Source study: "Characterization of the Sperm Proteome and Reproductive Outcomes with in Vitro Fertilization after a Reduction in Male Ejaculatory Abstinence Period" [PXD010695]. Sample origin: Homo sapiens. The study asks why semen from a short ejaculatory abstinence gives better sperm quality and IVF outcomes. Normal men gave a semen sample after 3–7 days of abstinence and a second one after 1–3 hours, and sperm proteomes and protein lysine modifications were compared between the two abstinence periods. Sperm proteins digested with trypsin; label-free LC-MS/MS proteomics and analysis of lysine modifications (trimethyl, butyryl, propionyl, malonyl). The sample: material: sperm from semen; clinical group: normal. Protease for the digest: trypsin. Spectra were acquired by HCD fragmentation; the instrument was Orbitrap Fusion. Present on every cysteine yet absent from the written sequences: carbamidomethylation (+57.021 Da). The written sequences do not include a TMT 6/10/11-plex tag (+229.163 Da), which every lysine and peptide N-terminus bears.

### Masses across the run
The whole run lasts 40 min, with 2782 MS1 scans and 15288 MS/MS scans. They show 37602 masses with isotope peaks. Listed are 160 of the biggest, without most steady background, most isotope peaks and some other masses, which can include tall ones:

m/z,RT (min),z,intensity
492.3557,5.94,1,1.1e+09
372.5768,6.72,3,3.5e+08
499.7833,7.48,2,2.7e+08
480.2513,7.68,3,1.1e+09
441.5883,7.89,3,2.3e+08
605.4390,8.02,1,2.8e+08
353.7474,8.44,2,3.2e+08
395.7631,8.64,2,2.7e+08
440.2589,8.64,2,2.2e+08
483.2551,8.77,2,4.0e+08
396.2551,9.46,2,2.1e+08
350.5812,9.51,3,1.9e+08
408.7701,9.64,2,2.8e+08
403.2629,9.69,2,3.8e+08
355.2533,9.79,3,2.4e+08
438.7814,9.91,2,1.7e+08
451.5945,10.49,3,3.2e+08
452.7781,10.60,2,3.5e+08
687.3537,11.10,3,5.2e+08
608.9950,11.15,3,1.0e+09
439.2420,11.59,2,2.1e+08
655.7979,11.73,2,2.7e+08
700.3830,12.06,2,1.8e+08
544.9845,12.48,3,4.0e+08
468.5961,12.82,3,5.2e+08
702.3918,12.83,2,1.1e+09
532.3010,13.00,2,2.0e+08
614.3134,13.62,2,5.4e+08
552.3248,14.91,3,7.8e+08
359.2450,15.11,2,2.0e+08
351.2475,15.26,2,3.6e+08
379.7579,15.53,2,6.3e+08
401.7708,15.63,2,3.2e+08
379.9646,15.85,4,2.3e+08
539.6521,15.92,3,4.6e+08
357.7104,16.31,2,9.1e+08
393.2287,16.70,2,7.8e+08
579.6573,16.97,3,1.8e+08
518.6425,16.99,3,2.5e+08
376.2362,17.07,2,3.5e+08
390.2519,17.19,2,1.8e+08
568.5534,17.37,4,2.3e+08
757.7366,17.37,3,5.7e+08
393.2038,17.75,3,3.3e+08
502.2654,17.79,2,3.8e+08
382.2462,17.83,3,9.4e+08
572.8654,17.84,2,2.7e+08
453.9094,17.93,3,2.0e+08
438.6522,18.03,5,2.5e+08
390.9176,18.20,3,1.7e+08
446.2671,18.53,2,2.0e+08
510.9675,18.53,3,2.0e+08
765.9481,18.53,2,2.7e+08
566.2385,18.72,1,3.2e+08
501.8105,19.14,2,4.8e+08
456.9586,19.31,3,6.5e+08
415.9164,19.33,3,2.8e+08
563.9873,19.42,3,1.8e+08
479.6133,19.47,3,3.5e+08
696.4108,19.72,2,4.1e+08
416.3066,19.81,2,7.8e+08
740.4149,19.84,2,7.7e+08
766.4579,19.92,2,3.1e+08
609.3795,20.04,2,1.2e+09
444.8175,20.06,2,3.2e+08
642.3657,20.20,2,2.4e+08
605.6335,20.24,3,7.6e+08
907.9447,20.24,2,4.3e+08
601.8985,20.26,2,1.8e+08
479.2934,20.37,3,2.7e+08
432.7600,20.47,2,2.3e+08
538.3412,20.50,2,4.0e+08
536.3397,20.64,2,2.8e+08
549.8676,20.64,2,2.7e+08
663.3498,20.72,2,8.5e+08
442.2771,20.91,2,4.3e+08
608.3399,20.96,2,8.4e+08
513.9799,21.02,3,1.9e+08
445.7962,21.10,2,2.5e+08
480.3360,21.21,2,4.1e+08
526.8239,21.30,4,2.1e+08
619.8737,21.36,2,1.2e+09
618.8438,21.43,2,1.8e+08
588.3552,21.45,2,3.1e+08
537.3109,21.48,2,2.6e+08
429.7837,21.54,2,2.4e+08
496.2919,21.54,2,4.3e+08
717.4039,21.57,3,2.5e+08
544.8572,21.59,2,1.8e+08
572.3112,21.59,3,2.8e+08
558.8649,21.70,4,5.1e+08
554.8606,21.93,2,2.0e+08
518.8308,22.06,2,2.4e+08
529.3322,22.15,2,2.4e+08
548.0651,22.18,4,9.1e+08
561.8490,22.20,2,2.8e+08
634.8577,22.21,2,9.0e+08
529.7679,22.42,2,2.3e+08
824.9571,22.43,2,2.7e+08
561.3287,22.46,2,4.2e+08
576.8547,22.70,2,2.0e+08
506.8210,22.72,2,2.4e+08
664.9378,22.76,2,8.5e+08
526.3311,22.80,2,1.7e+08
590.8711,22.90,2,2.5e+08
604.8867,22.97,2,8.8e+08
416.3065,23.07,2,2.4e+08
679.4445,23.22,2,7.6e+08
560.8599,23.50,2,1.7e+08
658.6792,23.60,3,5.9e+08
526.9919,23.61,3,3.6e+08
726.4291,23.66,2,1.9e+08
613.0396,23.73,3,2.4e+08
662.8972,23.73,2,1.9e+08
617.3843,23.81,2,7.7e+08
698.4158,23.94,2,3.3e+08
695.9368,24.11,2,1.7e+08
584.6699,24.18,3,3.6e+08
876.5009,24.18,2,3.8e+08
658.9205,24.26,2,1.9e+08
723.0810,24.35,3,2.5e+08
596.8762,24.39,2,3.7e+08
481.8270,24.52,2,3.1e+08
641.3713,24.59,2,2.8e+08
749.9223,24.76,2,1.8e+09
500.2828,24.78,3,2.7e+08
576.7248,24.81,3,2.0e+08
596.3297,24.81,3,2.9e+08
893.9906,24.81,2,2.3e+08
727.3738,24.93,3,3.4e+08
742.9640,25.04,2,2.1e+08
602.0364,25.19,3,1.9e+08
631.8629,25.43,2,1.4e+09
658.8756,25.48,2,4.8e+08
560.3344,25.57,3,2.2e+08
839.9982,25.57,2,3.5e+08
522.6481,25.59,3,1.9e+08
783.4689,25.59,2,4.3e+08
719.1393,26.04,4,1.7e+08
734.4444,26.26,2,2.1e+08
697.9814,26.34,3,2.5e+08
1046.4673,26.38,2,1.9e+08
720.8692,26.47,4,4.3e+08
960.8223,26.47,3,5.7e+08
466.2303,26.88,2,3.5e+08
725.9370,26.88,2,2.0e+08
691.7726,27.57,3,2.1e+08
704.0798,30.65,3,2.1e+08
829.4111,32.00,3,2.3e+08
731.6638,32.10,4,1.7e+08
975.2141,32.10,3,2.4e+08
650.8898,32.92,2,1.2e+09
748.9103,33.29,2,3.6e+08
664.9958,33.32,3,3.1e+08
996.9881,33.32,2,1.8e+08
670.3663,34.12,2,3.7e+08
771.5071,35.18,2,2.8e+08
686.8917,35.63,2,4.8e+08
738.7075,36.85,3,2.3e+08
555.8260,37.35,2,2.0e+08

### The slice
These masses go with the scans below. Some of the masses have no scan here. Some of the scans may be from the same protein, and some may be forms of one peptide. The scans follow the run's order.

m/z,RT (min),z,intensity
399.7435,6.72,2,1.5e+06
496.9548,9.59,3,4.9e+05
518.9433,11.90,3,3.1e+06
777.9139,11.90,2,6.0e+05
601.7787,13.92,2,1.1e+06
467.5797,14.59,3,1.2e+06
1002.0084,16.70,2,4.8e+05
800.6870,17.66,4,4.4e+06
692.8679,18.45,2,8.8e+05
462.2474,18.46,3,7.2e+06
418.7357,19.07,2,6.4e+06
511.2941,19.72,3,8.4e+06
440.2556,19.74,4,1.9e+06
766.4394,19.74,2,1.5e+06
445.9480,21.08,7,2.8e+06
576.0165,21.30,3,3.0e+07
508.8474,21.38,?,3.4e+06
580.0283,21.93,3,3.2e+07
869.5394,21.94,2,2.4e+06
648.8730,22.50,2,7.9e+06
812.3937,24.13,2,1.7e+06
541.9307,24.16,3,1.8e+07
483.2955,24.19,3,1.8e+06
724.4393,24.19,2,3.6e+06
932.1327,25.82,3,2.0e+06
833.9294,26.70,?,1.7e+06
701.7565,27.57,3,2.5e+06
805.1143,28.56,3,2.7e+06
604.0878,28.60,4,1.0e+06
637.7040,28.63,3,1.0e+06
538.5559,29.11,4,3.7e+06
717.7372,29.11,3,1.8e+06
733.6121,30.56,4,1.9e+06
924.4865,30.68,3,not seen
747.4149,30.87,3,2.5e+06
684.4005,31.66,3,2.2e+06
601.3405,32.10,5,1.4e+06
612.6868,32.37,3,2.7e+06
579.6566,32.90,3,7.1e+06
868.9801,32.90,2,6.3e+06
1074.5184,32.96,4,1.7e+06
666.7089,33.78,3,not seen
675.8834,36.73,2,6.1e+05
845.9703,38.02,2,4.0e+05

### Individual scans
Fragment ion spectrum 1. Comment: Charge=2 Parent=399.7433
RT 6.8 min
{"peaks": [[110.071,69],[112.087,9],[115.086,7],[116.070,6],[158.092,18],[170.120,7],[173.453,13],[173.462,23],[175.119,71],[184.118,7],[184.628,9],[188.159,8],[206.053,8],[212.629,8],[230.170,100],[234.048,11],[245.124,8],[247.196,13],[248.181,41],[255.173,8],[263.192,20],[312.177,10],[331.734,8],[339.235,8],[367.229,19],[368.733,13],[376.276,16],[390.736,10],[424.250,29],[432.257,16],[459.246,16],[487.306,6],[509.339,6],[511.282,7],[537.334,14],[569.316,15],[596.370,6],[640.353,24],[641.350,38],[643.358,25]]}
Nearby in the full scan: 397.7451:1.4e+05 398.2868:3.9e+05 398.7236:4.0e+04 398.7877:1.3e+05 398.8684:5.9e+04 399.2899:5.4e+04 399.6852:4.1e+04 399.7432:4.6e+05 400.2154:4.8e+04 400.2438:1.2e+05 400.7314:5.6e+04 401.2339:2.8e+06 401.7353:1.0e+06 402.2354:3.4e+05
Call: no confident match

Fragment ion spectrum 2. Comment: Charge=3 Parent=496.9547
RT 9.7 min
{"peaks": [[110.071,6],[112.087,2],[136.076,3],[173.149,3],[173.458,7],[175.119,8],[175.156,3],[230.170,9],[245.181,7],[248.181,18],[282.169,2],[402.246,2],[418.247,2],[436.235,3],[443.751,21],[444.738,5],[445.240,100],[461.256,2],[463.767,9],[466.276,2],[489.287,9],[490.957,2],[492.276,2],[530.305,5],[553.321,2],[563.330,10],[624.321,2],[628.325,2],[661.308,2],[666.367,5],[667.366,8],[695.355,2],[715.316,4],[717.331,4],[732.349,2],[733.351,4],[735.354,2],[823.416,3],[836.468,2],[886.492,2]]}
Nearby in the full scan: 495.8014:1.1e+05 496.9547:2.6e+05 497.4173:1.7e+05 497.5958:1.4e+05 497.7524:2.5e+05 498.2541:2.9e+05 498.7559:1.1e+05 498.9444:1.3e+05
Call: TSAPPSRPPPPR
Match probability: 90%
Protein: Bridging integrator 2 (BIN2, Q9UBW5)
Peaks accounted for:
* 112.09 = immonium R-NH3
* 175.12 = y1
* 230.17 = whole tag
* 282.17 = y5^2
* 418.25 = b2
* 443.75 = y8-NH3^2
* 463.77 = b7^2
* 466.28 = y4
* 489.29 = b3
* 492.28 = y9-NH3^2
* 563.33 = y5
* 886.49 = y8-NH3

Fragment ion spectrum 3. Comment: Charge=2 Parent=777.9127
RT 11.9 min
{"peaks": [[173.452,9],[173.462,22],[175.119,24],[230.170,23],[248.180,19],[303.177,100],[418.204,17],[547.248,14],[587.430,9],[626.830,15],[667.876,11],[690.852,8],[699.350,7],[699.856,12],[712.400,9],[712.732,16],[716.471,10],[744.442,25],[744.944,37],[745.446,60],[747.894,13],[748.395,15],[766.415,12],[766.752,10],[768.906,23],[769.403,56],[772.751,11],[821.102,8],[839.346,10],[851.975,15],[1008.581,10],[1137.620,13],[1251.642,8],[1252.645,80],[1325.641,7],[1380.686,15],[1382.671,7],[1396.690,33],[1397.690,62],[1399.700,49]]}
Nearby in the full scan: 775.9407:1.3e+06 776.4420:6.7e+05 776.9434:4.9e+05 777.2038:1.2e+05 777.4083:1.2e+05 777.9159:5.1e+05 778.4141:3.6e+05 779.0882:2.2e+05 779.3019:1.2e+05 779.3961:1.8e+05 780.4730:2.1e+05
Call: KEYEEDGAR
Match probability: 99%
Protein: Alpha-centractin (ACTR1A, P61163)
Peaks accounted for:
* 175.12 = y1
* 230.17 = whole tag
* 303.18 = y3
* 418.20 = y4
* 547.25 = y5
* 587.43 = b1
* 626.83 = b6^2
* 690.85 = b8^2
* 716.47 = b2
* 768.91 = precursor-H2O^2
* 769.40 = precursor-NH3^2
* 839.35 = y7
* 1008.58 = b4
* 1137.62 = b5
* 1252.65 = b6

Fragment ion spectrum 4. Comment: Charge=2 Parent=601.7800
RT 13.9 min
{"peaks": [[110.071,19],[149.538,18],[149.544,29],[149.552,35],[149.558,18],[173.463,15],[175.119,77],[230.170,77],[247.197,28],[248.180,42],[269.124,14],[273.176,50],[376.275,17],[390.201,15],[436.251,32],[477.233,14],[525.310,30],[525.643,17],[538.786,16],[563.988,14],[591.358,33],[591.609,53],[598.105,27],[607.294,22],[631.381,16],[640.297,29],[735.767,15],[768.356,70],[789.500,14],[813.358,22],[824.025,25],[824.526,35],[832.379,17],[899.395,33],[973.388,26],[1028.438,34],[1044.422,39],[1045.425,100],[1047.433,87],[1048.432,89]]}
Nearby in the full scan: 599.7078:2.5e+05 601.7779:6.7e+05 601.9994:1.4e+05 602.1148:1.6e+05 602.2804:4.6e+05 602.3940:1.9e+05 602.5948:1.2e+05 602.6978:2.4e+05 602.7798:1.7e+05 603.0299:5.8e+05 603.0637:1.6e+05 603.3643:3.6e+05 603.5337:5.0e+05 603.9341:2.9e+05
Call: CSYQMER
Match probability: 98%
Protein: Carnitine O-palmitoyltransferase 1, muscle isoform (CPT1B, Q92523)
Peaks accounted for:
* 175.12 = y1
* 230.17 = whole tag
* 390.20 = b1
* 477.23 = b2
* 640.30 = b3
* 768.36 = b4
* 813.36 = y6
* 899.40 = b5
* 1028.44 = b6

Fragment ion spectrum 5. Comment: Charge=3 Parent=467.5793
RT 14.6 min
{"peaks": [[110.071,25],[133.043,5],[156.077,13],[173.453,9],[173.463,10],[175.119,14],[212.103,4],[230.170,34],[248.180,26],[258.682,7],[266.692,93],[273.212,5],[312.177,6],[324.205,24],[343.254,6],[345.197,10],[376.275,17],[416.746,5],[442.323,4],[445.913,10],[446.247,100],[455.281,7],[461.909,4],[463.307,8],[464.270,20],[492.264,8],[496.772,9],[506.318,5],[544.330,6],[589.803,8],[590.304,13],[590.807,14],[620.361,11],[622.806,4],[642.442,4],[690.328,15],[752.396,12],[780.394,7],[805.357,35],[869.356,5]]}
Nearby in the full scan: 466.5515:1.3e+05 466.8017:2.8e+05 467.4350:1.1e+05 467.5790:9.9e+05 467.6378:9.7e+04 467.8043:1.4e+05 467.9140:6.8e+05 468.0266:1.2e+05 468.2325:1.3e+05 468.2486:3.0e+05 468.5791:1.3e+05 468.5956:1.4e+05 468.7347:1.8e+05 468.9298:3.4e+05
Call: DFM(+15.99)DDKR
Match probability: 98%
Protein: Histone deacetylase 11 (HDAC11, Q96DB2)
Peaks accounted for:
* 175.12 = y1
* 230.17 = whole tag
* 266.69 = y2^2
* 324.21 = y3^2
* 345.20 = b1
* 446.25 = precursor-CH4SO^3
* 464.27 = a2
* 492.26 = b2
* 690.33 = b4-CH4SO
* 805.36 = b5-CH4SO
* 869.36 = b5

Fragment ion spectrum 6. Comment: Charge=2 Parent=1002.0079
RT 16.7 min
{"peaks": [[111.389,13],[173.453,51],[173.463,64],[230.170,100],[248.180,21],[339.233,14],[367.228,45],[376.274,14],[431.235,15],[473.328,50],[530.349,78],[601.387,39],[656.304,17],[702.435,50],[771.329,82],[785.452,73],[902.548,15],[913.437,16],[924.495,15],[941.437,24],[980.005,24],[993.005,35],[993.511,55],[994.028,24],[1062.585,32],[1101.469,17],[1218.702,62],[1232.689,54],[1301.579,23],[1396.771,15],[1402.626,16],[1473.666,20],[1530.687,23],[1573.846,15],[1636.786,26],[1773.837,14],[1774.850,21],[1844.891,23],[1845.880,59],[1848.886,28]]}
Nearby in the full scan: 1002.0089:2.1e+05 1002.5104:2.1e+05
Call: HCEDGICTVTAGPK
Match probability: 99%
Protein: Nuclear factor NF-kappa-B p105 subunit (NFKB1, P19838)
Peaks accounted for:
* 230.17 = whole tag
* 339.23 = a1
* 367.23 = b1
* 376.27 = y1
* 473.33 = y2
* 530.35 = y3
* 601.39 = y4
* 656.30 = b3
* 702.44 = y5
* 771.33 = b4
* 902.55 = y7
* 913.44 = a6
* 941.44 = b6
* 993.01 = precursor-H2O^2
* 993.51 = precursor-H2O^2 iso1
* 1062.59 = y8
* 1101.47 = b7
* 1232.69 = y10
* 1301.58 = b9
* 1402.63 = b10
* 1473.67 = b11
* 1530.69 = b12
* 1636.79 = y13

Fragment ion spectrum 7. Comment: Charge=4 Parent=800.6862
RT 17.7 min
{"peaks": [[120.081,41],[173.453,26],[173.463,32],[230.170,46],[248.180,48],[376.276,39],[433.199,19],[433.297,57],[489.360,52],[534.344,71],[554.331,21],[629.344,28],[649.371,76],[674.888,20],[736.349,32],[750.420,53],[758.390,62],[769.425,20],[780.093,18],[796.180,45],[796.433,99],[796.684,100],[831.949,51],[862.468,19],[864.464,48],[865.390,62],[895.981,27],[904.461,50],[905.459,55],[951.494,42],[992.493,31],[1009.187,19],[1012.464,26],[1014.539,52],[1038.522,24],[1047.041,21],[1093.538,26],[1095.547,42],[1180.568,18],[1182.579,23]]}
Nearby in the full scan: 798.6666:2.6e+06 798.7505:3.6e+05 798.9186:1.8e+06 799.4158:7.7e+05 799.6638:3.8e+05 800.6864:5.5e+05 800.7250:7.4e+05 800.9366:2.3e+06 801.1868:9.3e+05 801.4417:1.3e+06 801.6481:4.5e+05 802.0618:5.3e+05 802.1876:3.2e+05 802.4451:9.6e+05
Call: KQFSSASSQQGQEEKEEDLK
Match probability: 90%
Protein: Translation initiation factor eIF2B subunit gamma (EIF2B3, Q9NR50)
Peaks accounted for:
* 120.08 = immonium F
* 230.17 = whole tag
* 376.28 = y1
* 489.36 = y2
* 554.33 = b6^2
* 674.89 = y7^2
* 769.43 = b10^2
* 780.09 = b15^3
* 796.18 = precursor-H2O^4
* 796.43 = precursor-NH3^4
* 796.68 = precursor-NH3^4 iso1
* 831.95 = y10^2
* 862.47 = y5
* 895.98 = y11^2
* 904.46 = b18^3
* 951.49 = y12-NH3^2
* 1038.52 = y14-NH3^2
* 1047.04 = y14^2

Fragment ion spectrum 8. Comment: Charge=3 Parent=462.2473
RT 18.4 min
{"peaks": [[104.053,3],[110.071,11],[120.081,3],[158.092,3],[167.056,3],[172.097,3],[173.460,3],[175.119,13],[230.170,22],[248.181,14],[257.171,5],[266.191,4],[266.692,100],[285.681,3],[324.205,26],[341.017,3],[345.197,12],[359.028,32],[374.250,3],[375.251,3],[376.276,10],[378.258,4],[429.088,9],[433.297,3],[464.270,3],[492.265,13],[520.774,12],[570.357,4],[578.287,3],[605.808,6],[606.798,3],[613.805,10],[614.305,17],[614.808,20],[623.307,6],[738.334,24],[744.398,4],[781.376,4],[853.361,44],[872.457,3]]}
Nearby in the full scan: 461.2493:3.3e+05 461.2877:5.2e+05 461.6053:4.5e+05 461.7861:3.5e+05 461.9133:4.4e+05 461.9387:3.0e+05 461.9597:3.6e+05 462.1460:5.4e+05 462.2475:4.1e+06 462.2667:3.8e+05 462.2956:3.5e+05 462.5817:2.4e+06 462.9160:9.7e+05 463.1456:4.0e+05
Against scan 5, this peptide measures about 16.00 Da lighter. Recurring here: that scan's b1, b2, y1, y2^2 and y3^2. Moved by the same mass: scan 5's b5 to 853.36.
Call: DFMDDKR
Match probability: 99%
Protein: Histone deacetylase 11 (HDAC11, Q96DB2)
Peaks accounted for:
* 104.05 = immonium M
* 120.08 = immonium F
* 158.09 = y1-NH3
* 175.12 = y1
* 230.17 = whole tag
* 266.69 = y2^2
* 324.21 = y3^2
* 345.20 = b1
* 464.27 = a2
* 492.27 = b2
* 520.77 = y6^2
* 605.81 = b6^2
* 623.31 = b3
* 738.33 = b4
* 853.36 = b5

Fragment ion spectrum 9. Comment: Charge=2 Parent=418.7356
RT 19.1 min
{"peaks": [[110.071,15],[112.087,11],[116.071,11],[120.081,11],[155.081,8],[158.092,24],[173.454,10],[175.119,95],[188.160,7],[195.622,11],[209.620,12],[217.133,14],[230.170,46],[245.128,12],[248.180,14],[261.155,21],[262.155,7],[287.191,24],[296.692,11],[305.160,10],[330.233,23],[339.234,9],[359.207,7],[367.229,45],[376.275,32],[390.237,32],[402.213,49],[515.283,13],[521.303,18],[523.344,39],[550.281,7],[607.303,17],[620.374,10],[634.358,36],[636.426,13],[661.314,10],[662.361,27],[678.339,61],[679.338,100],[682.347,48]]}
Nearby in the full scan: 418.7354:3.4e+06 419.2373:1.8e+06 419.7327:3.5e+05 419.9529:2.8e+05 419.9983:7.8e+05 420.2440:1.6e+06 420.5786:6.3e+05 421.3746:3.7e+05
Call: none found

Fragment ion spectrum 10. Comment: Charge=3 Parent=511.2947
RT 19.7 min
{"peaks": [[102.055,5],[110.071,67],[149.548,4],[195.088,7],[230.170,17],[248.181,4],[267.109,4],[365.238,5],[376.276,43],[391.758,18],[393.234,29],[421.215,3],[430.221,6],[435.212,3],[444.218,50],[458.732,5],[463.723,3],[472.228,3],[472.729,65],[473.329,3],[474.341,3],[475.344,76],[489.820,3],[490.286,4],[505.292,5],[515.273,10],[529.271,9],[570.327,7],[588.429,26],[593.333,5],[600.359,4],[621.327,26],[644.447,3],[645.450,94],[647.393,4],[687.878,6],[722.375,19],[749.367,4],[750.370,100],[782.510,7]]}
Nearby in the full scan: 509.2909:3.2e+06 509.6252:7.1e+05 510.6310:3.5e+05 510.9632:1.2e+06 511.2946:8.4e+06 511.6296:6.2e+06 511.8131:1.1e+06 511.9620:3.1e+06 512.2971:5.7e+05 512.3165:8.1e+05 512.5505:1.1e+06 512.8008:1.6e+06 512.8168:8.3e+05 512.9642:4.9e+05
Call: YPMEHGIVK
Match probability: 99%
Protein: Alpha-centractin (ACTR1A, P61163)
Peaks accounted for:
* 102.06 = immonium E
* 110.07 = immonium H
* 195.09 = internal-HG
* 230.17 = whole tag
* 267.11 = internal-EH
* 365.24 = a1
* 376.28 = y1
* 391.76 = y5^2
* 393.23 = b1
* 435.21 = b5-H2O^2
* 444.22 = b5^2
* 463.72 = b6-H2O^2
* 472.73 = b6^2
* 475.34 = y2
* 490.29 = b2
* 505.29 = precursor-H2O^3
* 529.27 = b7^2
* 570.33 = y8^2
* 588.43 = y3
* 593.33 = a3
* 621.33 = b3
* 645.45 = y4
* 722.38 = a4
* 750.37 = b4
* 782.51 = y5

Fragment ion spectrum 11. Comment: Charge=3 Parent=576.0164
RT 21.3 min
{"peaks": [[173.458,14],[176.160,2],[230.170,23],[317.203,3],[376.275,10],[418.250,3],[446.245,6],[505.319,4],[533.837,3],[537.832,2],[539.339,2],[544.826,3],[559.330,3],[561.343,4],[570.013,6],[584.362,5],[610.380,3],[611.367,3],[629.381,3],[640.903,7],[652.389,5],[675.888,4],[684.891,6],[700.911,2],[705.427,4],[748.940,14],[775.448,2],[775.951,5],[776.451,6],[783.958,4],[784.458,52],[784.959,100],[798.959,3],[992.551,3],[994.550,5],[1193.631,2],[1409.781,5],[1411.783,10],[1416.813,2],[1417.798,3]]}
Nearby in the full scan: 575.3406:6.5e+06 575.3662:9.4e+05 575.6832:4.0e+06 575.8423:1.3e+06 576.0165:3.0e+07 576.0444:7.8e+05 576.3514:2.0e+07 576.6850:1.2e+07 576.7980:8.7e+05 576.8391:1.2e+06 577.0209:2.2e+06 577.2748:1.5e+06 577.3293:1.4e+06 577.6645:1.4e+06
Call: SELTGKFEK
Match probability: 99%
Protein: Annexin A5 (ANXA5, P08758)
Peaks accounted for:
* 230.17 = whole tag
* 317.20 = b1
* 376.28 = y1
* 418.25 = a2
* 446.25 = b2
* 505.32 = y2
* 533.84 = y5^2
* 537.83 = b6^2
* 559.33 = b3
* 570.01 = precursor-H2O^3
* 584.36 = y6^2
* 611.37 = b7^2
* 640.90 = y7^2
* 652.39 = y3
* 675.89 = b8^2
* 705.43 = y8^2

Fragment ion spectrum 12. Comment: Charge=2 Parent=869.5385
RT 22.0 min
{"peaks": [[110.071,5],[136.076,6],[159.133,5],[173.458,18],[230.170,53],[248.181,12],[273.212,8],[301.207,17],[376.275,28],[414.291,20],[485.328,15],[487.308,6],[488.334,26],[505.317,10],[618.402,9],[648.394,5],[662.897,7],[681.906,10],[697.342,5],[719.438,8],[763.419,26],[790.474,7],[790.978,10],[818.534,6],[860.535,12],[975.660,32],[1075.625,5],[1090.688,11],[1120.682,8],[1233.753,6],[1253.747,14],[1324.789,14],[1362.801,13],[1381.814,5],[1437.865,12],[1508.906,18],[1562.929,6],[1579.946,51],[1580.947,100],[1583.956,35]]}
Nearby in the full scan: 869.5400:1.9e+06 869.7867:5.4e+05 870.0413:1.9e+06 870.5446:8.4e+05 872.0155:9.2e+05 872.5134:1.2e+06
Call: ALAYDKLEK
Match probability: 99%
Protein: Myosin-10 (MYH10, P35580)
Peaks accounted for:
* 136.08 = immonium Y
* 230.17 = whole tag
* 273.21 = a1
* 301.21 = b1
* 376.28 = y1
* 414.29 = b2
* 485.33 = b3
* 487.31 = y2-H2O
* 488.33 = y4^2
* 505.32 = y2
* 618.40 = y3
* 648.39 = b4
* 662.90 = y7^2
* 681.91 = b8^2
* 719.44 = y8^2
* 763.42 = b5
* 860.54 = precursor-H2O^2
* 975.66 = y4
* 1090.69 = y5
* 1120.68 = b6
* 1233.75 = b7
* 1253.75 = y6
* 1324.79 = y7
* 1362.80 = b8
* 1437.87 = y8

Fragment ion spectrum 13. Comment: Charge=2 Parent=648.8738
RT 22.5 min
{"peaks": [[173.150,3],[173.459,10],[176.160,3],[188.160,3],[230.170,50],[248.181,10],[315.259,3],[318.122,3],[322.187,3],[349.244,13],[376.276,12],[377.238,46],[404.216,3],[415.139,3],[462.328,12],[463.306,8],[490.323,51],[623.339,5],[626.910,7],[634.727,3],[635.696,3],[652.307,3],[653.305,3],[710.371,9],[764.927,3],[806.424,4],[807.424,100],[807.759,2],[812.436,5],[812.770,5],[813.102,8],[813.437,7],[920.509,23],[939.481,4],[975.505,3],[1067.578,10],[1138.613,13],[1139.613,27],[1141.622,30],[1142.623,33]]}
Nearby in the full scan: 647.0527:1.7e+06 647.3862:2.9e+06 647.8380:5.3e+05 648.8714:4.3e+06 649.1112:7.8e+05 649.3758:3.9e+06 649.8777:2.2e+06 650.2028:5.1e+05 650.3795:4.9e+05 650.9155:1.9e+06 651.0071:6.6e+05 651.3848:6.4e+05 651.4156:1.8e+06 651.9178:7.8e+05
Call: FLPSCSK
Match probability: 99%
Protein: Protein STPG4 (STPG4, Q8N801)
Peaks accounted for:
* 230.17 = whole tag
* 349.24 = a1
* 376.28 = y1
* 377.24 = b1
* 404.22 = y5^2
* 462.33 = a2
* 463.31 = y2
* 490.32 = b2
* 623.34 = y3
* 710.37 = y4
* 807.42 = y5
* 920.51 = y6

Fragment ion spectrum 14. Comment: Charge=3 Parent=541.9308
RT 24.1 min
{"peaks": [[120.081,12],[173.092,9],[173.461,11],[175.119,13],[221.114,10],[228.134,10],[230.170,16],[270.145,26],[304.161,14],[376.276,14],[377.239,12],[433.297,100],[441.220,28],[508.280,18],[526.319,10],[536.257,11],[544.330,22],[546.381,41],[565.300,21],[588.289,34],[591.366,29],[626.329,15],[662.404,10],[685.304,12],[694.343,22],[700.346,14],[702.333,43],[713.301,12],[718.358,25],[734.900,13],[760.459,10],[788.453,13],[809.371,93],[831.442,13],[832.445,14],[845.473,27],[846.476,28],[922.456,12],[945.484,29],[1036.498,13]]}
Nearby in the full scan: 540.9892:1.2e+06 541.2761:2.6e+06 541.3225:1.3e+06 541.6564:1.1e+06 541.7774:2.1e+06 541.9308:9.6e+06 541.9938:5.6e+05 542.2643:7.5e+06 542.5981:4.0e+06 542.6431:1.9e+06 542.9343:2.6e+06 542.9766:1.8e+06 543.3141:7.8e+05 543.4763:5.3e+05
Call: FMGEDLNFHER
Match probability: 99%
Protein: RIB43A-like with coiled-coils protein 2 (RIBC2, Q9H4K1)
Peaks accounted for:
* 120.08 = immonium F
* 175.12 = y1
* 221.11 = y3^2
* 228.13 = internal-LN
* 230.17 = whole tag
* 304.16 = y2
* 377.24 = b1
* 441.22 = y3
* 508.28 = b2
* 536.26 = precursor-NH3^3
* 565.30 = b3
* 588.29 = y4
* 685.30 = y5-NH3
* 694.34 = b4
* 702.33 = y5
* 809.37 = b5
* 922.46 = b6
* 1036.50 = b7

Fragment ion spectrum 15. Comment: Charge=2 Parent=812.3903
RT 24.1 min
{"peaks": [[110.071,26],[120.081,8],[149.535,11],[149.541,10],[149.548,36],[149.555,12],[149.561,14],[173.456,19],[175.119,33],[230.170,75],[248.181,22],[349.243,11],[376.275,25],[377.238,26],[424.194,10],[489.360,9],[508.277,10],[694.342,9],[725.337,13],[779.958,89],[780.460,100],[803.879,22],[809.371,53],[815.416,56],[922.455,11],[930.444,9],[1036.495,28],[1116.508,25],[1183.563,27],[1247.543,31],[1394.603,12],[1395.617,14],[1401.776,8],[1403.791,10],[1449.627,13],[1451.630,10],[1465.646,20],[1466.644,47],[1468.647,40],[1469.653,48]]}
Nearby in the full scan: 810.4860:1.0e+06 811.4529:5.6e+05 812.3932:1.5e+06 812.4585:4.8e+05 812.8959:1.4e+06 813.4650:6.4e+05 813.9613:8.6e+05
The same neutral mass as scan 14, at another charge and at about the same time. Recurring here: scan 14's b1, b2, b4, b5, b6, b7 and y1.
Call: FMGEDLNFHER
Match probability: 99%
Protein: RIB43A-like with coiled-coils protein 2 (RIBC2, Q9H4K1)
Peaks accounted for:
* 110.07 = immonium H
* 120.08 = immonium F
* 175.12 = y1
* 230.17 = whole tag
* 349.24 = a1
* 377.24 = b1
* 424.19 = y3-NH3
* 508.28 = b2
* 694.34 = b4
* 725.34 = b10^2
* 803.88 = precursor-NH3^2
* 809.37 = b5
* 815.42 = y6
* 922.46 = b6
* 930.44 = y7
* 1036.50 = b7
* 1116.51 = y9
* 1183.56 = b8
* 1247.54 = y10

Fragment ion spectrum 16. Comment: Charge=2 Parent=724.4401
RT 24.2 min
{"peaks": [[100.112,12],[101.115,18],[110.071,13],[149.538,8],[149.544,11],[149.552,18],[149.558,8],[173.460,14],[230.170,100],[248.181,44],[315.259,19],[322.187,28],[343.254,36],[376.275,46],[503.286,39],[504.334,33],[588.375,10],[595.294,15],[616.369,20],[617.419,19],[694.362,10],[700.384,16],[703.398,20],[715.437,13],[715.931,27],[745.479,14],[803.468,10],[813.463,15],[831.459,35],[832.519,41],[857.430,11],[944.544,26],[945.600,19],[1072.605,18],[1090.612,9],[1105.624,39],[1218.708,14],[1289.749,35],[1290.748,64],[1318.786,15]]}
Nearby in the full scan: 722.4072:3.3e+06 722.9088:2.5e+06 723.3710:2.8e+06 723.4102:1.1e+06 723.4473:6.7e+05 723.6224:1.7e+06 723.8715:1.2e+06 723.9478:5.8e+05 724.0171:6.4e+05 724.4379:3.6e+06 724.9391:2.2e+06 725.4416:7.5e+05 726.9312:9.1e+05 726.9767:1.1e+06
Call: LCISQIQK
Match probability: 95%
Protein: BTB/POZ domain-containing protein 16 (BTBD16, Q32M84) (or a close relative)
Peaks accounted for:
* 230.17 = whole tag
* 315.26 = a1
* 343.25 = b1
* 376.28 = y1
* 503.29 = b2
* 504.33 = y2
* 588.38 = a3
* 616.37 = b3
* 617.42 = y3
* 703.40 = b4
* 715.44 = precursor-H2O^2
* 715.93 = precursor-NH3^2
* 745.48 = y4
* 803.47 = a5
* 831.46 = b5
* 944.54 = b6
* 945.60 = y6
* 1072.61 = b7
* 1105.62 = y7

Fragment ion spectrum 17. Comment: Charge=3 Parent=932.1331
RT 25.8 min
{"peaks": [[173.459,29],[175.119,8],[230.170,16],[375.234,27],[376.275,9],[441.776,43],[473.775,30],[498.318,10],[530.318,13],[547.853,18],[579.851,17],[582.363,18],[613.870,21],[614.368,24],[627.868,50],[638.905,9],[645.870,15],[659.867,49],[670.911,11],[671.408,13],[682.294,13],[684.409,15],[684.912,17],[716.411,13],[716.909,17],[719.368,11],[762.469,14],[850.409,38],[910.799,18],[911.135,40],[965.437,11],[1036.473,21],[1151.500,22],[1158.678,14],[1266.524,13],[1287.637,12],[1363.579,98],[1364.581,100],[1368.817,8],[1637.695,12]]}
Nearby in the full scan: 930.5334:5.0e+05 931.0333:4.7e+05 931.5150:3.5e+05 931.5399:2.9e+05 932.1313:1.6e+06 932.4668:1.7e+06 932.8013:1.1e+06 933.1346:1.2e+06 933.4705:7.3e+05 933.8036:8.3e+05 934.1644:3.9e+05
Call: M(+15.99)KPDIVCIPDDADMGTADSLR
Match probability: 99%
Protein: Translation initiation factor eIF2B subunit gamma (EIF2B3, Q9NR50)
Peaks accounted for:
* 175.12 = y1
* 230.17 = whole tag
* 375.23 = y3
* 473.78 = b4^2
* 530.32 = b5^2
* 579.85 = b6^2
* 659.87 = b7^2
* 682.29 = y13^2
* 716.41 = b8^2
* 716.91 = b8^2 iso1
* 719.37 = y7
* 850.41 = y8
* 910.80 = precursor-CH4SO^3
* 911.14 = precursor-CH4SO^3 iso1
* 965.44 = y9
* 1036.47 = y10
* 1151.50 = y11
* 1266.52 = y12
* 1363.58 = y13
* 1364.58 = y13 iso1

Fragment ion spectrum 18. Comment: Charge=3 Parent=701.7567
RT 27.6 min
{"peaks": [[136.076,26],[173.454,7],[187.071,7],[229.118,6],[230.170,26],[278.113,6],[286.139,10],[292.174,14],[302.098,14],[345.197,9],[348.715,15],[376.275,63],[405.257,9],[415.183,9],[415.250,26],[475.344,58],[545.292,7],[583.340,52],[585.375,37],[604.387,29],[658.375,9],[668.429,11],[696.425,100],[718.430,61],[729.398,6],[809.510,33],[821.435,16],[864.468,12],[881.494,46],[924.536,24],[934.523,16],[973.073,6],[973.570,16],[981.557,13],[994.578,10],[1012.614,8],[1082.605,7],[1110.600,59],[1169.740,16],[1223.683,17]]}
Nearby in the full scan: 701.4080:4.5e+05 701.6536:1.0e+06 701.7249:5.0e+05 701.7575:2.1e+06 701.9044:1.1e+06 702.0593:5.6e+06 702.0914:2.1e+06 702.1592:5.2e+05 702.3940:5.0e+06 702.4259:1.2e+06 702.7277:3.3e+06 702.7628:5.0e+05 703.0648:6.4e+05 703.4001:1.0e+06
Call: WELYIPPKQNK
Match probability: 99%
Protein: 1,4-alpha-glucan-branching enzyme (GBE1, Q04446)
Peaks accounted for:
* 136.08 = immonium Y
* 230.17 = whole tag
* 376.28 = y1
* 545.29 = b2
* 585.38 = y6^2
* 658.38 = b3
* 821.44 = b4
* 934.52 = b5
* 1169.74 = y6

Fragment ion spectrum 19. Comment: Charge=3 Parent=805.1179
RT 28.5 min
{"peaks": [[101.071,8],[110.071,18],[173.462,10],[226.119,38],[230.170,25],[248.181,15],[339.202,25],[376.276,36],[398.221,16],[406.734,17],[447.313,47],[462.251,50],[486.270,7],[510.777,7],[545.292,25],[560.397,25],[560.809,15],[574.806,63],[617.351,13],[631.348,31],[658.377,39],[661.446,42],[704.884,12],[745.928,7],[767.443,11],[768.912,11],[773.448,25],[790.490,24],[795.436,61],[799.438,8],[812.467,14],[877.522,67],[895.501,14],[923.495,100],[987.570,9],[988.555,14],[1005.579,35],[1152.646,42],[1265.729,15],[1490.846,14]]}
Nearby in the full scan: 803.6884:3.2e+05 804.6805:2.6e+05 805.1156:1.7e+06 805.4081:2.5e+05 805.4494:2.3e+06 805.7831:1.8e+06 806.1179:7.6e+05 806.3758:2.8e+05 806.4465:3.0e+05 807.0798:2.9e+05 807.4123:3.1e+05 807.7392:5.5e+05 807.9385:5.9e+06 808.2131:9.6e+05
Call: WELHQPQLFQSETLAK
Match probability: 99%
Protein: BTB/POZ domain-containing protein 16 (BTBD16, Q32M84)
Peaks accounted for:
* 101.07 = immonium Q
* 110.07 = immonium H
* 226.12 = internal-QP
* 230.17 = whole tag
* 339.20 = internal-PQL
* 376.28 = y1
* 398.22 = b4^2
* 447.31 = y2
* 462.25 = b5^2
* 486.27 = internal-PQLF
* 510.78 = b6^2
* 545.29 = b2
* 560.40 = y3
* 574.81 = b7^2
* 631.35 = b8^2
* 658.38 = b3
* 661.45 = y4
* 704.88 = b9^2
* 745.93 = y11^2
* 767.44 = a4
* 768.91 = b10^2
* 790.49 = y5
* 795.44 = b4
* 799.44 = precursor-NH3^3
* 877.52 = y6
* 895.50 = a5
* 923.50 = b5
* 987.57 = y7-H2O
* 988.56 = y7-NH3
* 1005.58 = y7
* 1152.65 = y8
* 1265.73 = y9
* 1490.85 = y11

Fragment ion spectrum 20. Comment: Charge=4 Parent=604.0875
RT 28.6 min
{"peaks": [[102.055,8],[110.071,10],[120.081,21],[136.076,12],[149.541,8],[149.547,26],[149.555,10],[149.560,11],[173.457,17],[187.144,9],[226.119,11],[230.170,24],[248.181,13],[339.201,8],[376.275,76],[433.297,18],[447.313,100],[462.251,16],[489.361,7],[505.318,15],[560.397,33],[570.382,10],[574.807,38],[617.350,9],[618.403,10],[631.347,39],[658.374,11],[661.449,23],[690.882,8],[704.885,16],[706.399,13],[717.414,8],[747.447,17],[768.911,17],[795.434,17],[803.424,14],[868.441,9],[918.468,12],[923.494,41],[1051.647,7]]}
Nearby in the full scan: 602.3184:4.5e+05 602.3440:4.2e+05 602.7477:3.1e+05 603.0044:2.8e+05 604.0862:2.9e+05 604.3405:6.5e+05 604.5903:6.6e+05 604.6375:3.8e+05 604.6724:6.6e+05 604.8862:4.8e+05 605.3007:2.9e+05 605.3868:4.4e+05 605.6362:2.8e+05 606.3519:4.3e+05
Same neutral mass as scan 19, in a different charge state and at about the same time. Recurring here: that scan's b7^2, b8^2, b9^2, b10^2, y1, y2, y3 and y4.
Call: WELHQPQLFQSETLAK
Match probability: 99%
Protein: BTB/POZ domain-containing protein 16 (BTBD16, Q32M84)
Peaks accounted for:
* 102.06 = immonium E
* 110.07 = immonium H
* 120.08 = immonium F
* 226.12 = internal-QP
* 230.17 = whole tag
* 339.20 = internal-PQL
* 376.28 = y1
* 447.31 = y2
* 462.25 = b5^2
* 560.40 = y3
* 574.81 = b7^2
* 631.35 = b8^2
* 658.37 = b3
* 661.45 = y4
* 704.89 = b9^2
* 768.91 = b10^2
* 795.43 = b4
* 803.42 = b11-H2O^2
* 868.44 = b12-NH3^2
* 918.47 = b13-H2O^2
* 923.49 = b5

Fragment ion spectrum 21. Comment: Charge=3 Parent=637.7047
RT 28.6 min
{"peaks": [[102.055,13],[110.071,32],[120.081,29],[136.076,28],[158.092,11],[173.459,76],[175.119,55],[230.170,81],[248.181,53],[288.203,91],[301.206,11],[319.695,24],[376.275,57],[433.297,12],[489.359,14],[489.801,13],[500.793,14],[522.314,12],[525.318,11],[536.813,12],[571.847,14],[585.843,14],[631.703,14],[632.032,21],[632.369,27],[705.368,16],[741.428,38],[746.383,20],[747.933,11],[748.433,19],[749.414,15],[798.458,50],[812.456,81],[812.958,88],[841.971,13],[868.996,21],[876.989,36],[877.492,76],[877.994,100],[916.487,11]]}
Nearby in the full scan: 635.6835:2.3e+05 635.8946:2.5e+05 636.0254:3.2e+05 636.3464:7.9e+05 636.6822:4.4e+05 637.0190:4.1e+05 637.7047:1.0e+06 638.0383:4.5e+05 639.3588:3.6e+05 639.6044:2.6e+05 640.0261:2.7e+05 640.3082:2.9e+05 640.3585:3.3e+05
Call: unidentified

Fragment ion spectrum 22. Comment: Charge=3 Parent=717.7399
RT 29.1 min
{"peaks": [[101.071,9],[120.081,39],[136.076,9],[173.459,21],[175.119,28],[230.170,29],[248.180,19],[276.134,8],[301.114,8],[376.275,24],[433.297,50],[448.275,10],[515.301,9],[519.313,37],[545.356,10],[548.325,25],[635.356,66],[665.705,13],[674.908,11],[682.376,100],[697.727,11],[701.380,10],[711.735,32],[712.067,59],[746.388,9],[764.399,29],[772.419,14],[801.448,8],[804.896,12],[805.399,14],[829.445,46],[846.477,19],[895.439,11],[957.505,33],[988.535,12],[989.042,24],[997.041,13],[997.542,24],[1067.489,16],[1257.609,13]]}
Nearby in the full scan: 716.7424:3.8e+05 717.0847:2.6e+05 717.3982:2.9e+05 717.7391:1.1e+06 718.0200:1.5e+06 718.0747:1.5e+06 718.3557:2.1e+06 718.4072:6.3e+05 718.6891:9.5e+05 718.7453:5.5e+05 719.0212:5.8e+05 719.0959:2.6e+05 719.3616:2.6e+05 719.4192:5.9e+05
Call: LKEIFMQVEDERR
Match probability: 90%
Protein: Myosin-10 (MYH10, P35580)
Peaks accounted for:
* 101.07 = immonium Q
* 120.08 = immonium F
* 175.12 = y1
* 230.17 = whole tag
* 545.36 = b5^2
* 674.91 = b7^2
* 711.74 = precursor-H2O^3
* 712.07 = precursor-NH3^3
* 846.48 = b10^2
* 989.04 = b12^2

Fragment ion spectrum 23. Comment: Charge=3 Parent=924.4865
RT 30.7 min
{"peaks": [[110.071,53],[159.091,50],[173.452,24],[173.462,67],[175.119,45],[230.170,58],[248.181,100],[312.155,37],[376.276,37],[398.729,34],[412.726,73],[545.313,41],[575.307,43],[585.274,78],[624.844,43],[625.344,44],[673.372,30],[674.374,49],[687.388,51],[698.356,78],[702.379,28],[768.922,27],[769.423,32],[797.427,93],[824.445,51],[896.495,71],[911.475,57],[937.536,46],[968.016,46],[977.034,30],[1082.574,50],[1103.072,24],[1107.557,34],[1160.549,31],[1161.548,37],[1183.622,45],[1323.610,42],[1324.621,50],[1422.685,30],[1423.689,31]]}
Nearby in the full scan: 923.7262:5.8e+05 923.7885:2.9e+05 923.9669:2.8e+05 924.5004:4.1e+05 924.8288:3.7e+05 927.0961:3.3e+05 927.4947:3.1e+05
Call: SLQEHLPDVVVYNAGTDILEGDR at M+2
Match probability: 99%
Protein: Histone deacetylase 11 (HDAC11, Q96DB2)
Peaks accounted for:
* 110.07 = immonium H
* 175.12 = y1
* 230.17 = whole tag
* 312.16 = internal-PDV
* 412.73 = b5^2
* 575.31 = b8^2
* 624.84 = b9^2
* 625.34 = b9^2 iso1
* 674.37 = b10^2
* 687.39 = b4
* 702.38 = y6
* 824.45 = b5
* 937.54 = b6
* 968.02 = b16-H2O^2
* 1082.57 = b18-NH3^2
* 1160.55 = y11
* 1161.55 = y11 iso1
* 1323.61 = y12
* 1324.62 = y12 iso1
* 1422.69 = y13
* 1423.69 = y13 iso1

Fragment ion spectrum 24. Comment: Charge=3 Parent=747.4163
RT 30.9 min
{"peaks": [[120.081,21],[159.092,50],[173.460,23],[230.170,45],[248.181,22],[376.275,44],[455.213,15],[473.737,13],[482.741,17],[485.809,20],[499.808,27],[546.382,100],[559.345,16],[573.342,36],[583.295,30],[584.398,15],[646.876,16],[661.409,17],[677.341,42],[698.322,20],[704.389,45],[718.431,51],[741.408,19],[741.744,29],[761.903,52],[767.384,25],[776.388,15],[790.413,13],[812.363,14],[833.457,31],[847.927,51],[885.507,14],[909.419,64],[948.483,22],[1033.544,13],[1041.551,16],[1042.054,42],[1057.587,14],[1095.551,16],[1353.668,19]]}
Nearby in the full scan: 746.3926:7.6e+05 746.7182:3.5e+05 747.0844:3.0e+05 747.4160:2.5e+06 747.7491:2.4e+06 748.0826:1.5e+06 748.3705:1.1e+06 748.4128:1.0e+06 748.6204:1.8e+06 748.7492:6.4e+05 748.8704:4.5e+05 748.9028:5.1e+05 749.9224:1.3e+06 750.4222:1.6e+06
Call: TKYFFFDDGN(+0.98)GLK
Match probability: 99%
Protein: Signal peptidase complex subunit 3 (SPCS3, P61009)
Peaks accounted for:
* 120.08 = immonium F
* 230.17 = whole tag
* 376.28 = y1
* 499.81 = b4^2
* 546.38 = y3
* 573.34 = b5^2
* 646.88 = b6^2
* 661.41 = y4
* 704.39 = b7^2
* 718.43 = y5
* 741.41 = precursor-H2O^3
* 741.74 = precursor-NH3^3
* 761.90 = b8^2
* 790.41 = b9^2
* 833.46 = y6
* 847.93 = b10^2
* 948.48 = y7
* 1095.55 = y8

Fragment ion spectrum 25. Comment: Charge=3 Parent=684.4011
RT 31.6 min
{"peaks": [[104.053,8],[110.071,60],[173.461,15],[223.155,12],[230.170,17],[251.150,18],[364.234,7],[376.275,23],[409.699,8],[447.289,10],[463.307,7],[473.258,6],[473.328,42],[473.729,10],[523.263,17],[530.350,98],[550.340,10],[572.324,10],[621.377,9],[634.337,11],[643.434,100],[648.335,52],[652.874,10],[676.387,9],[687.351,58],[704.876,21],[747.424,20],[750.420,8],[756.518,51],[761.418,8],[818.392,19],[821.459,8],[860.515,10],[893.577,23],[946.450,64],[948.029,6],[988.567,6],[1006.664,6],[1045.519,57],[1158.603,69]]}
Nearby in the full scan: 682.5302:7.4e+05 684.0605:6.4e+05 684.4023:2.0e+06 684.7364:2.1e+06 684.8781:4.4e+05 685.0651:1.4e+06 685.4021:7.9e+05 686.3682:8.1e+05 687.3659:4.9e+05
Call: NEVDMQVLHLLGPK
Match probability: 90%
Protein: Glutamine--tRNA ligase (QARS1, P47897)
Peaks accounted for:
* 104.05 = immonium M
* 110.07 = immonium H
* 223.16 = internal-LH-CO
* 230.17 = whole tag
* 251.15 = internal-LH
* 364.23 = internal-LHL
* 376.28 = y1
* 447.29 = y6^2
* 473.26 = b2
* 473.33 = y2
* 530.35 = y3
* 572.32 = b3
* 643.43 = y4
* 648.34 = b9^2
* 687.35 = b4
* 704.88 = b10^2
* 756.52 = y5
* 761.42 = b11^2
* 818.39 = b5
* 893.58 = y6
* 946.45 = b6
* 1006.66 = y7
* 1045.52 = b7
* 1158.60 = b8
Further peaks fit a co-eluting peptide: AFLDALQNQAEASSK, 3+, precursor 684.38. Ions: y2 463.31, y3 550.34, y4 621.38, b4 676.39, b5 747.42, y5 750.42, y6 821.46, b7 988.57

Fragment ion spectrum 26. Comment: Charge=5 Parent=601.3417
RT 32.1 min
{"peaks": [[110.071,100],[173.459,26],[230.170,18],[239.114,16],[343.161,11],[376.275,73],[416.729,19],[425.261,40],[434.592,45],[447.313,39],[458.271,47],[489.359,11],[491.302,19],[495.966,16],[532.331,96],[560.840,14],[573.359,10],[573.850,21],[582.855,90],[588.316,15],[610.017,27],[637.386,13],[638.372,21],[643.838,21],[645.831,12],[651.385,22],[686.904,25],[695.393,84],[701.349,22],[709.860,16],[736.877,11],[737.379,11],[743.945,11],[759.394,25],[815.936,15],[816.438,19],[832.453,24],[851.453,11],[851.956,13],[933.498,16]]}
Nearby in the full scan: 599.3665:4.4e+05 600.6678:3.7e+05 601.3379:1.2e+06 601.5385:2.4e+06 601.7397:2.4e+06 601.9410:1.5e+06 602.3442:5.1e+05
Call: KLTFDTHALVQDLETHGFDK
Match probability: 90%
Protein: Coiled-coil domain-containing protein 90B, mitochondrial (CCDC90B, Q9GZT6)
Peaks accounted for:
* 110.07 = immonium H
* 230.17 = whole tag
* 239.11 = internal-TH
* 343.16 = internal-VQD
* 376.28 = y1
* 416.73 = y5^2
* 434.59 = b7^3
* 458.27 = b8^3
* 491.30 = y2
* 495.97 = b9^3
* 532.33 = b5^2
* 573.85 = b6-H2O^2
* 582.86 = b6^2
* 588.32 = y8^2
* 610.02 = b12^3
* 638.37 = y3
* 645.83 = y9^2
* 651.39 = b7^2
* 686.90 = b8^2
* 695.39 = y4
* 701.35 = y10-NH3^2
* 709.86 = y10^2
* 759.39 = y11^2
* 815.94 = y12^2
* 816.44 = y12^2 iso1
* 832.45 = y5
* 851.45 = y13^2
* 851.96 = y13^2 iso1
* 933.50 = y6

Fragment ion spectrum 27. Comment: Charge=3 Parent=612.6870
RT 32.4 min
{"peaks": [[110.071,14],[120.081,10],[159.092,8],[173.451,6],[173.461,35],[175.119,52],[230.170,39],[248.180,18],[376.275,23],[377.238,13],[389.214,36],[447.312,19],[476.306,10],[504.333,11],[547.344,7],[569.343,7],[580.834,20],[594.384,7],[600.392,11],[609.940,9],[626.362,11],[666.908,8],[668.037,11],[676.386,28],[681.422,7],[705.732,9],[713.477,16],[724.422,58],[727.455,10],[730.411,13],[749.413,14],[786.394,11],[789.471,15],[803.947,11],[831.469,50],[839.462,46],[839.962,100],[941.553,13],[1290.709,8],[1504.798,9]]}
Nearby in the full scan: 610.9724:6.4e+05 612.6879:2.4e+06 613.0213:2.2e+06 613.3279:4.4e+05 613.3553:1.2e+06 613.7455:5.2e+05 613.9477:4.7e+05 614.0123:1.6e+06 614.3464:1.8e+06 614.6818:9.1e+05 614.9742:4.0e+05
Call: FVAELWKDVDR
Match probability: 99%
Protein: Myosin-10 (MYH10, P35580)
Peaks accounted for:
* 120.08 = immonium F
* 159.09 = immonium W
* 175.12 = y1
* 230.17 = whole tag
* 377.24 = b1
* 389.21 = y3
* 476.31 = b2
* 547.34 = b3
* 580.83 = y7^2
* 666.91 = b7^2
* 676.39 = b4
* 724.42 = b8^2
* 730.41 = y10^2
* 789.47 = b5
* 831.47 = b10^2

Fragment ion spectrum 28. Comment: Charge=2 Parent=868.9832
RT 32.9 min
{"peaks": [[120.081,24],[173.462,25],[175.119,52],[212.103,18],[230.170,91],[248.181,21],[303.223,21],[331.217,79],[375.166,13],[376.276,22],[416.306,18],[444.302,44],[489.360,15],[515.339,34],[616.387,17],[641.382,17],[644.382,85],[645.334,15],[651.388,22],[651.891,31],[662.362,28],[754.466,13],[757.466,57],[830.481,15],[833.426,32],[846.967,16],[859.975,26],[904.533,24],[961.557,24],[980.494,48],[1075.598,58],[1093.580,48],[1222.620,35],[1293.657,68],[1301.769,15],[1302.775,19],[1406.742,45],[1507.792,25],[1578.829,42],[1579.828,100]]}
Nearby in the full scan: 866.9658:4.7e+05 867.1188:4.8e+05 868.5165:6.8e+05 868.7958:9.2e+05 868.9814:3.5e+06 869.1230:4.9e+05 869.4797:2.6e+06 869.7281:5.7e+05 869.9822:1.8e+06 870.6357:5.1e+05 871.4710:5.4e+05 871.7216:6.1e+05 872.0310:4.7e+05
Call: TIAEIFGNPNYLR
Match probability: 99%
Protein: 26S proteasome non-ATPase regulatory subunit 5 (PSMD5, Q16401)
Peaks accounted for:
* 120.08 = immonium F
* 175.12 = y1
* 212.10 = internal-NP
* 230.17 = whole tag
* 303.22 = a1
* 331.22 = b1
* 375.17 = internal-PNY
* 416.31 = a2
* 444.30 = b2
* 515.34 = b3
* 616.39 = a4
* 644.38 = b4
* 645.33 = y5-NH3
* 662.36 = y5
* 757.47 = b5
* 833.43 = y7
* 859.98 = precursor-H2O^2
* 904.53 = b6
* 961.56 = b7
* 980.49 = y8
* 1075.60 = b8
* 1093.58 = y9
* 1222.62 = y10
* 1293.66 = y11
* 1406.74 = y12

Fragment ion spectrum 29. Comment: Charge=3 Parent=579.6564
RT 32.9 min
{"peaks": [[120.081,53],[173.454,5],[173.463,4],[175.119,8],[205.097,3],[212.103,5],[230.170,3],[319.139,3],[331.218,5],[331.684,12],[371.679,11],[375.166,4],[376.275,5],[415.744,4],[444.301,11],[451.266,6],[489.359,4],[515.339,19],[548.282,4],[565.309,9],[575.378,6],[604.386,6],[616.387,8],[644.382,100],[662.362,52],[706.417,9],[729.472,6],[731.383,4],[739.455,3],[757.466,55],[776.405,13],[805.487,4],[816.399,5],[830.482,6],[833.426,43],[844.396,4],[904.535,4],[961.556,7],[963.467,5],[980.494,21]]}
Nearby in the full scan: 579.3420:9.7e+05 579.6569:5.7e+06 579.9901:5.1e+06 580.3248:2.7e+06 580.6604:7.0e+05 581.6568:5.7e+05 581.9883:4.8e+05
Same neutral mass as scan 28, in a different charge state and at about the same time. Shared peaks include scan 28's b4, b5, b6, b7, y1, y5, y7 and y8.
Call: TIAEIFGNPNYLR
Match probability: 99%
Protein: 26S proteasome non-ATPase regulatory subunit 5 (PSMD5, Q16401)
Peaks accounted for:
* 120.08 = immonium F
* 175.12 = y1
* 205.10 = internal-FG
* 212.10 = internal-NP
* 230.17 = whole tag
* 319.14 = internal-FGN
* 331.22 = b1
* 331.68 = y5^2
* 375.17 = internal-PNY
* 444.30 = b2
* 451.27 = y3
* 515.34 = b3
* 548.28 = y4-NH3
* 565.31 = y4
* 616.39 = a4
* 644.38 = b4
* 662.36 = y5
* 729.47 = a5
* 739.46 = b5-H2O
* 757.47 = b5
* 776.41 = y6
* 816.40 = y7-NH3
* 833.43 = y7
* 904.54 = b6
* 961.56 = b7
* 963.47 = y8-NH3
* 980.49 = y8

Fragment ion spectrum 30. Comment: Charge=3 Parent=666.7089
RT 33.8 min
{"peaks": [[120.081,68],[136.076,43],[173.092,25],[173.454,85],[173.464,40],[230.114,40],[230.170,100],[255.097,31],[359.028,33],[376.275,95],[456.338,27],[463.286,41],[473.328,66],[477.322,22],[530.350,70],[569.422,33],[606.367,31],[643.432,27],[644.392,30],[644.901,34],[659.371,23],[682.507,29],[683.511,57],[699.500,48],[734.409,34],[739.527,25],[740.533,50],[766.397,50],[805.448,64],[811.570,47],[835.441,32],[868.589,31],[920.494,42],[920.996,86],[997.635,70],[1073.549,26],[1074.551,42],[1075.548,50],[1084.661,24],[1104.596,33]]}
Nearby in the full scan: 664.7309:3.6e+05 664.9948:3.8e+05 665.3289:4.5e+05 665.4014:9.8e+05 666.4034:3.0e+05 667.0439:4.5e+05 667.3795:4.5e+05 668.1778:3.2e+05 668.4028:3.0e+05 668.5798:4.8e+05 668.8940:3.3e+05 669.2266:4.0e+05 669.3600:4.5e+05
Call: unknown

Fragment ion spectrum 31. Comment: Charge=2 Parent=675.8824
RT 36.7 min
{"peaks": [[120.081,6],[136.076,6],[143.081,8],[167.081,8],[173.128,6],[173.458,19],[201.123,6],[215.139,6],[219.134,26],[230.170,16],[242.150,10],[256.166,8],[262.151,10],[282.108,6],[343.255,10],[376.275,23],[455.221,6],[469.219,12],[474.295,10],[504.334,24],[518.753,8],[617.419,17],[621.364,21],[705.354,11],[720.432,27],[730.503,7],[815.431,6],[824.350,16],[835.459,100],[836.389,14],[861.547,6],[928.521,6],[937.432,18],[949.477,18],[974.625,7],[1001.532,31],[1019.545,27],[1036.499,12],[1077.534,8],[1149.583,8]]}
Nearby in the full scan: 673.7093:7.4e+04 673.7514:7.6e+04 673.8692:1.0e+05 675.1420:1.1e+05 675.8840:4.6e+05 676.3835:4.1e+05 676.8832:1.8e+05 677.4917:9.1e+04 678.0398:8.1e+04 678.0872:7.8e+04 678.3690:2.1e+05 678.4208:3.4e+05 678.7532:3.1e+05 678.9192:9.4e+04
Call: IMFVDPSLTV
Match probability: 99%
Protein: Anterior gradient protein 2 homolog (AGR2, O95994) (or a close relative)
Peaks accounted for:
* 120.08 = immonium F
* 201.12 = y2-H2O
* 215.14 = internal-LT
* 219.13 = y2
* 230.17 = whole tag
* 343.26 = b1
* 474.30 = b2
* 621.36 = b3
* 720.43 = b4
* 835.46 = b5
* 1001.53 = b7-H2O
* 1019.55 = b7

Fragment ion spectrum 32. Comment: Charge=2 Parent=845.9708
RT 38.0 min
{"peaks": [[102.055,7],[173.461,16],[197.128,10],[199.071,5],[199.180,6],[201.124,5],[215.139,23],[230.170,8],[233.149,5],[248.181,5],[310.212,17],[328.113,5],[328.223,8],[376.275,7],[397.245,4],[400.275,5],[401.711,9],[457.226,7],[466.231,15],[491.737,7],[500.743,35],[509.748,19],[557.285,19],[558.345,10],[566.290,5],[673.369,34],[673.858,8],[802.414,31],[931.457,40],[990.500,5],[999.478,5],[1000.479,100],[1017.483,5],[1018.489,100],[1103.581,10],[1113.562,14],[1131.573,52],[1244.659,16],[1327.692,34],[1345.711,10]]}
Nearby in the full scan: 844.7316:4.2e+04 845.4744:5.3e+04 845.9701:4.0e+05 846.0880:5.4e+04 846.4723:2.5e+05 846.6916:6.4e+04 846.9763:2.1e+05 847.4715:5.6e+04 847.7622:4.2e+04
Call: GLGTDEESILTLLT
Match probability: 99%
Protein: Annexin A5 (ANXA5, P08758)
Peaks accounted for:
* 102.06 = y1-H2O
* 201.12 = internal-SI
* 215.14 = y2-H2O
* 230.17 = whole tag
* 233.15 = y2
* 328.22 = y3-H2O
* 400.28 = b2
* 558.35 = b4
* 673.37 = b5
* 802.41 = b6
* 931.46 = b7
* 990.50 = a8
* 1000.48 = b8-H2O
* 1018.49 = b8
* 1103.58 = a9
* 1113.56 = b9-H2O
* 1131.57 = b9
* 1244.66 = b10
* 1327.69 = b11-H2O
* 1345.71 = b11

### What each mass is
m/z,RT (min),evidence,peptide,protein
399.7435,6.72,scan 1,not assigned,-
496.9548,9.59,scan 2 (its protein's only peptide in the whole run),TSAPPSRPPPPR,BIN2 (rests on one peptide)
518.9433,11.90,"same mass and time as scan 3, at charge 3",KEYEEDGAR,ACTR1A
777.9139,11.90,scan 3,KEYEEDGAR,ACTR1A
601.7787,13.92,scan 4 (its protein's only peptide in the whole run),CSYQMER,CPT1B (rests on one peptide)
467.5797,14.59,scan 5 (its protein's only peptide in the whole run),DFM(+15.99)DDKR,HDAC11 (rests on one peptide)
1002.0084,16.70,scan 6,HCEDGICTVTAGPK,NFKB1
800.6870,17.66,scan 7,KQFSSASSQQGQEEKEEDLK,EIF2B3
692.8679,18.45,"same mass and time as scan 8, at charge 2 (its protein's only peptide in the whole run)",DFMDDKR,HDAC11 (rests on one peptide)
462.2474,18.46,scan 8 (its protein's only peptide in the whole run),DFMDDKR,HDAC11 (rests on one peptide)
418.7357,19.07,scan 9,not assigned,-
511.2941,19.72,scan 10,YPMEHGIVK,ACTR1A
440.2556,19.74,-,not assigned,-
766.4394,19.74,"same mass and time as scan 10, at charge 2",YPMEHGIVK,ACTR1A
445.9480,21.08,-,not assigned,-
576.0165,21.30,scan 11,SELTGKFEK,ANXA5
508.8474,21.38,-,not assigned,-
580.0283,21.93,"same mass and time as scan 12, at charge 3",ALAYDKLEK,MYH10
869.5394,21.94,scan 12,ALAYDKLEK,MYH10
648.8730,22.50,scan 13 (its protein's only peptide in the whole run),FLPSCSK,STPG4 (rests on one peptide)
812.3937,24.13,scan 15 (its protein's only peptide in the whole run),FMGEDLNFHER,RIBC2 (rests on one peptide)
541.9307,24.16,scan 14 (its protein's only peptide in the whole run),FMGEDLNFHER,RIBC2 (rests on one peptide)
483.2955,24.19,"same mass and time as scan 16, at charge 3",LCISQIQK,BTBD16 (or a close relative)
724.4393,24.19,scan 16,LCISQIQK,BTBD16 (or a close relative)
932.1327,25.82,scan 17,M(+15.99)KPDIVCIPDDADMGTADSLR,EIF2B3
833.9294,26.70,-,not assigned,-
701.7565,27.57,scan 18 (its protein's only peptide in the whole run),WELYIPPKQNK,GBE1 (rests on one peptide)
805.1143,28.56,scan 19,WELHQPQLFQSETLAK,BTBD16
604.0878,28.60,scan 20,WELHQPQLFQSETLAK,BTBD16
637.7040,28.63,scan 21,not assigned,-
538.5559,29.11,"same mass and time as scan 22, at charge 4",LKEIFMQVEDERR,MYH10
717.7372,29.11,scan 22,LKEIFMQVEDERR,MYH10
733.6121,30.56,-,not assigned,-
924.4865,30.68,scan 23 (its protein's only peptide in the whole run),SLQEHLPDVVVYNAGTDILEGDR at M+2,HDAC11 (rests on one peptide)
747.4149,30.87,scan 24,TKYFFFDDGN(+0.98)GLK,SPCS3
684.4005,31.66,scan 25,NEVDMQVLHLLGPK,QARS1
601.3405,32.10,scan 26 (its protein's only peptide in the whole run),KLTFDTHALVQDLETHGFDK,CCDC90B (rests on one peptide)
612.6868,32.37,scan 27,FVAELWKDVDR,MYH10
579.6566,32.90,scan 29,TIAEIFGNPNYLR,PSMD5
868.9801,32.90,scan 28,TIAEIFGNPNYLR,PSMD5
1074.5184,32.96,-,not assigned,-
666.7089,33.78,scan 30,not assigned,-
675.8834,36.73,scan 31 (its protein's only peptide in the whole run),IMFVDPSLTV,AGR2 (or a close relative) (rests on one peptide)
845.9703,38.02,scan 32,GLGTDEESILTLLT,ANXA5

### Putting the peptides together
- Scans 3 and 10: 2 peptides of Alpha-centractin (ACTR1A, P61163). These scans cover residues 73-81 and 361-369 of its 376 residues.
- Scans 5, 8 and 23: 2 peptides of Histone deacetylase 11 (HDAC11, Q96DB2). These scans cover residues 191-197 and 245-267 of its 347 residues.
- Scans 7 and 17: 2 peptides of Translation initiation factor eIF2B subunit gamma (EIF2B3, Q9NR50). These scans cover residues 71-91 and 235-254 of its 452 residues.
- Scans 11 and 32: 2 peptides of Annexin A5 (ANXA5, P08758). These scans cover residues 30-43 and 71-79 of its 320 residues.
- Scans 12, 22 and 27: 3 peptides of Myosin-10 (MYH10, P35580). These scans cover residues 614-624, 1412-1420 and 1851-1863 of its 1976 residues.
- Scans 16, 19 and 20: 2 peptides of BTB/POZ domain-containing protein 16 (BTBD16, Q32M84). These scans cover residues 57-64 and 91-106 of its 506 residues. 1 of the peptides could also come from a close relative.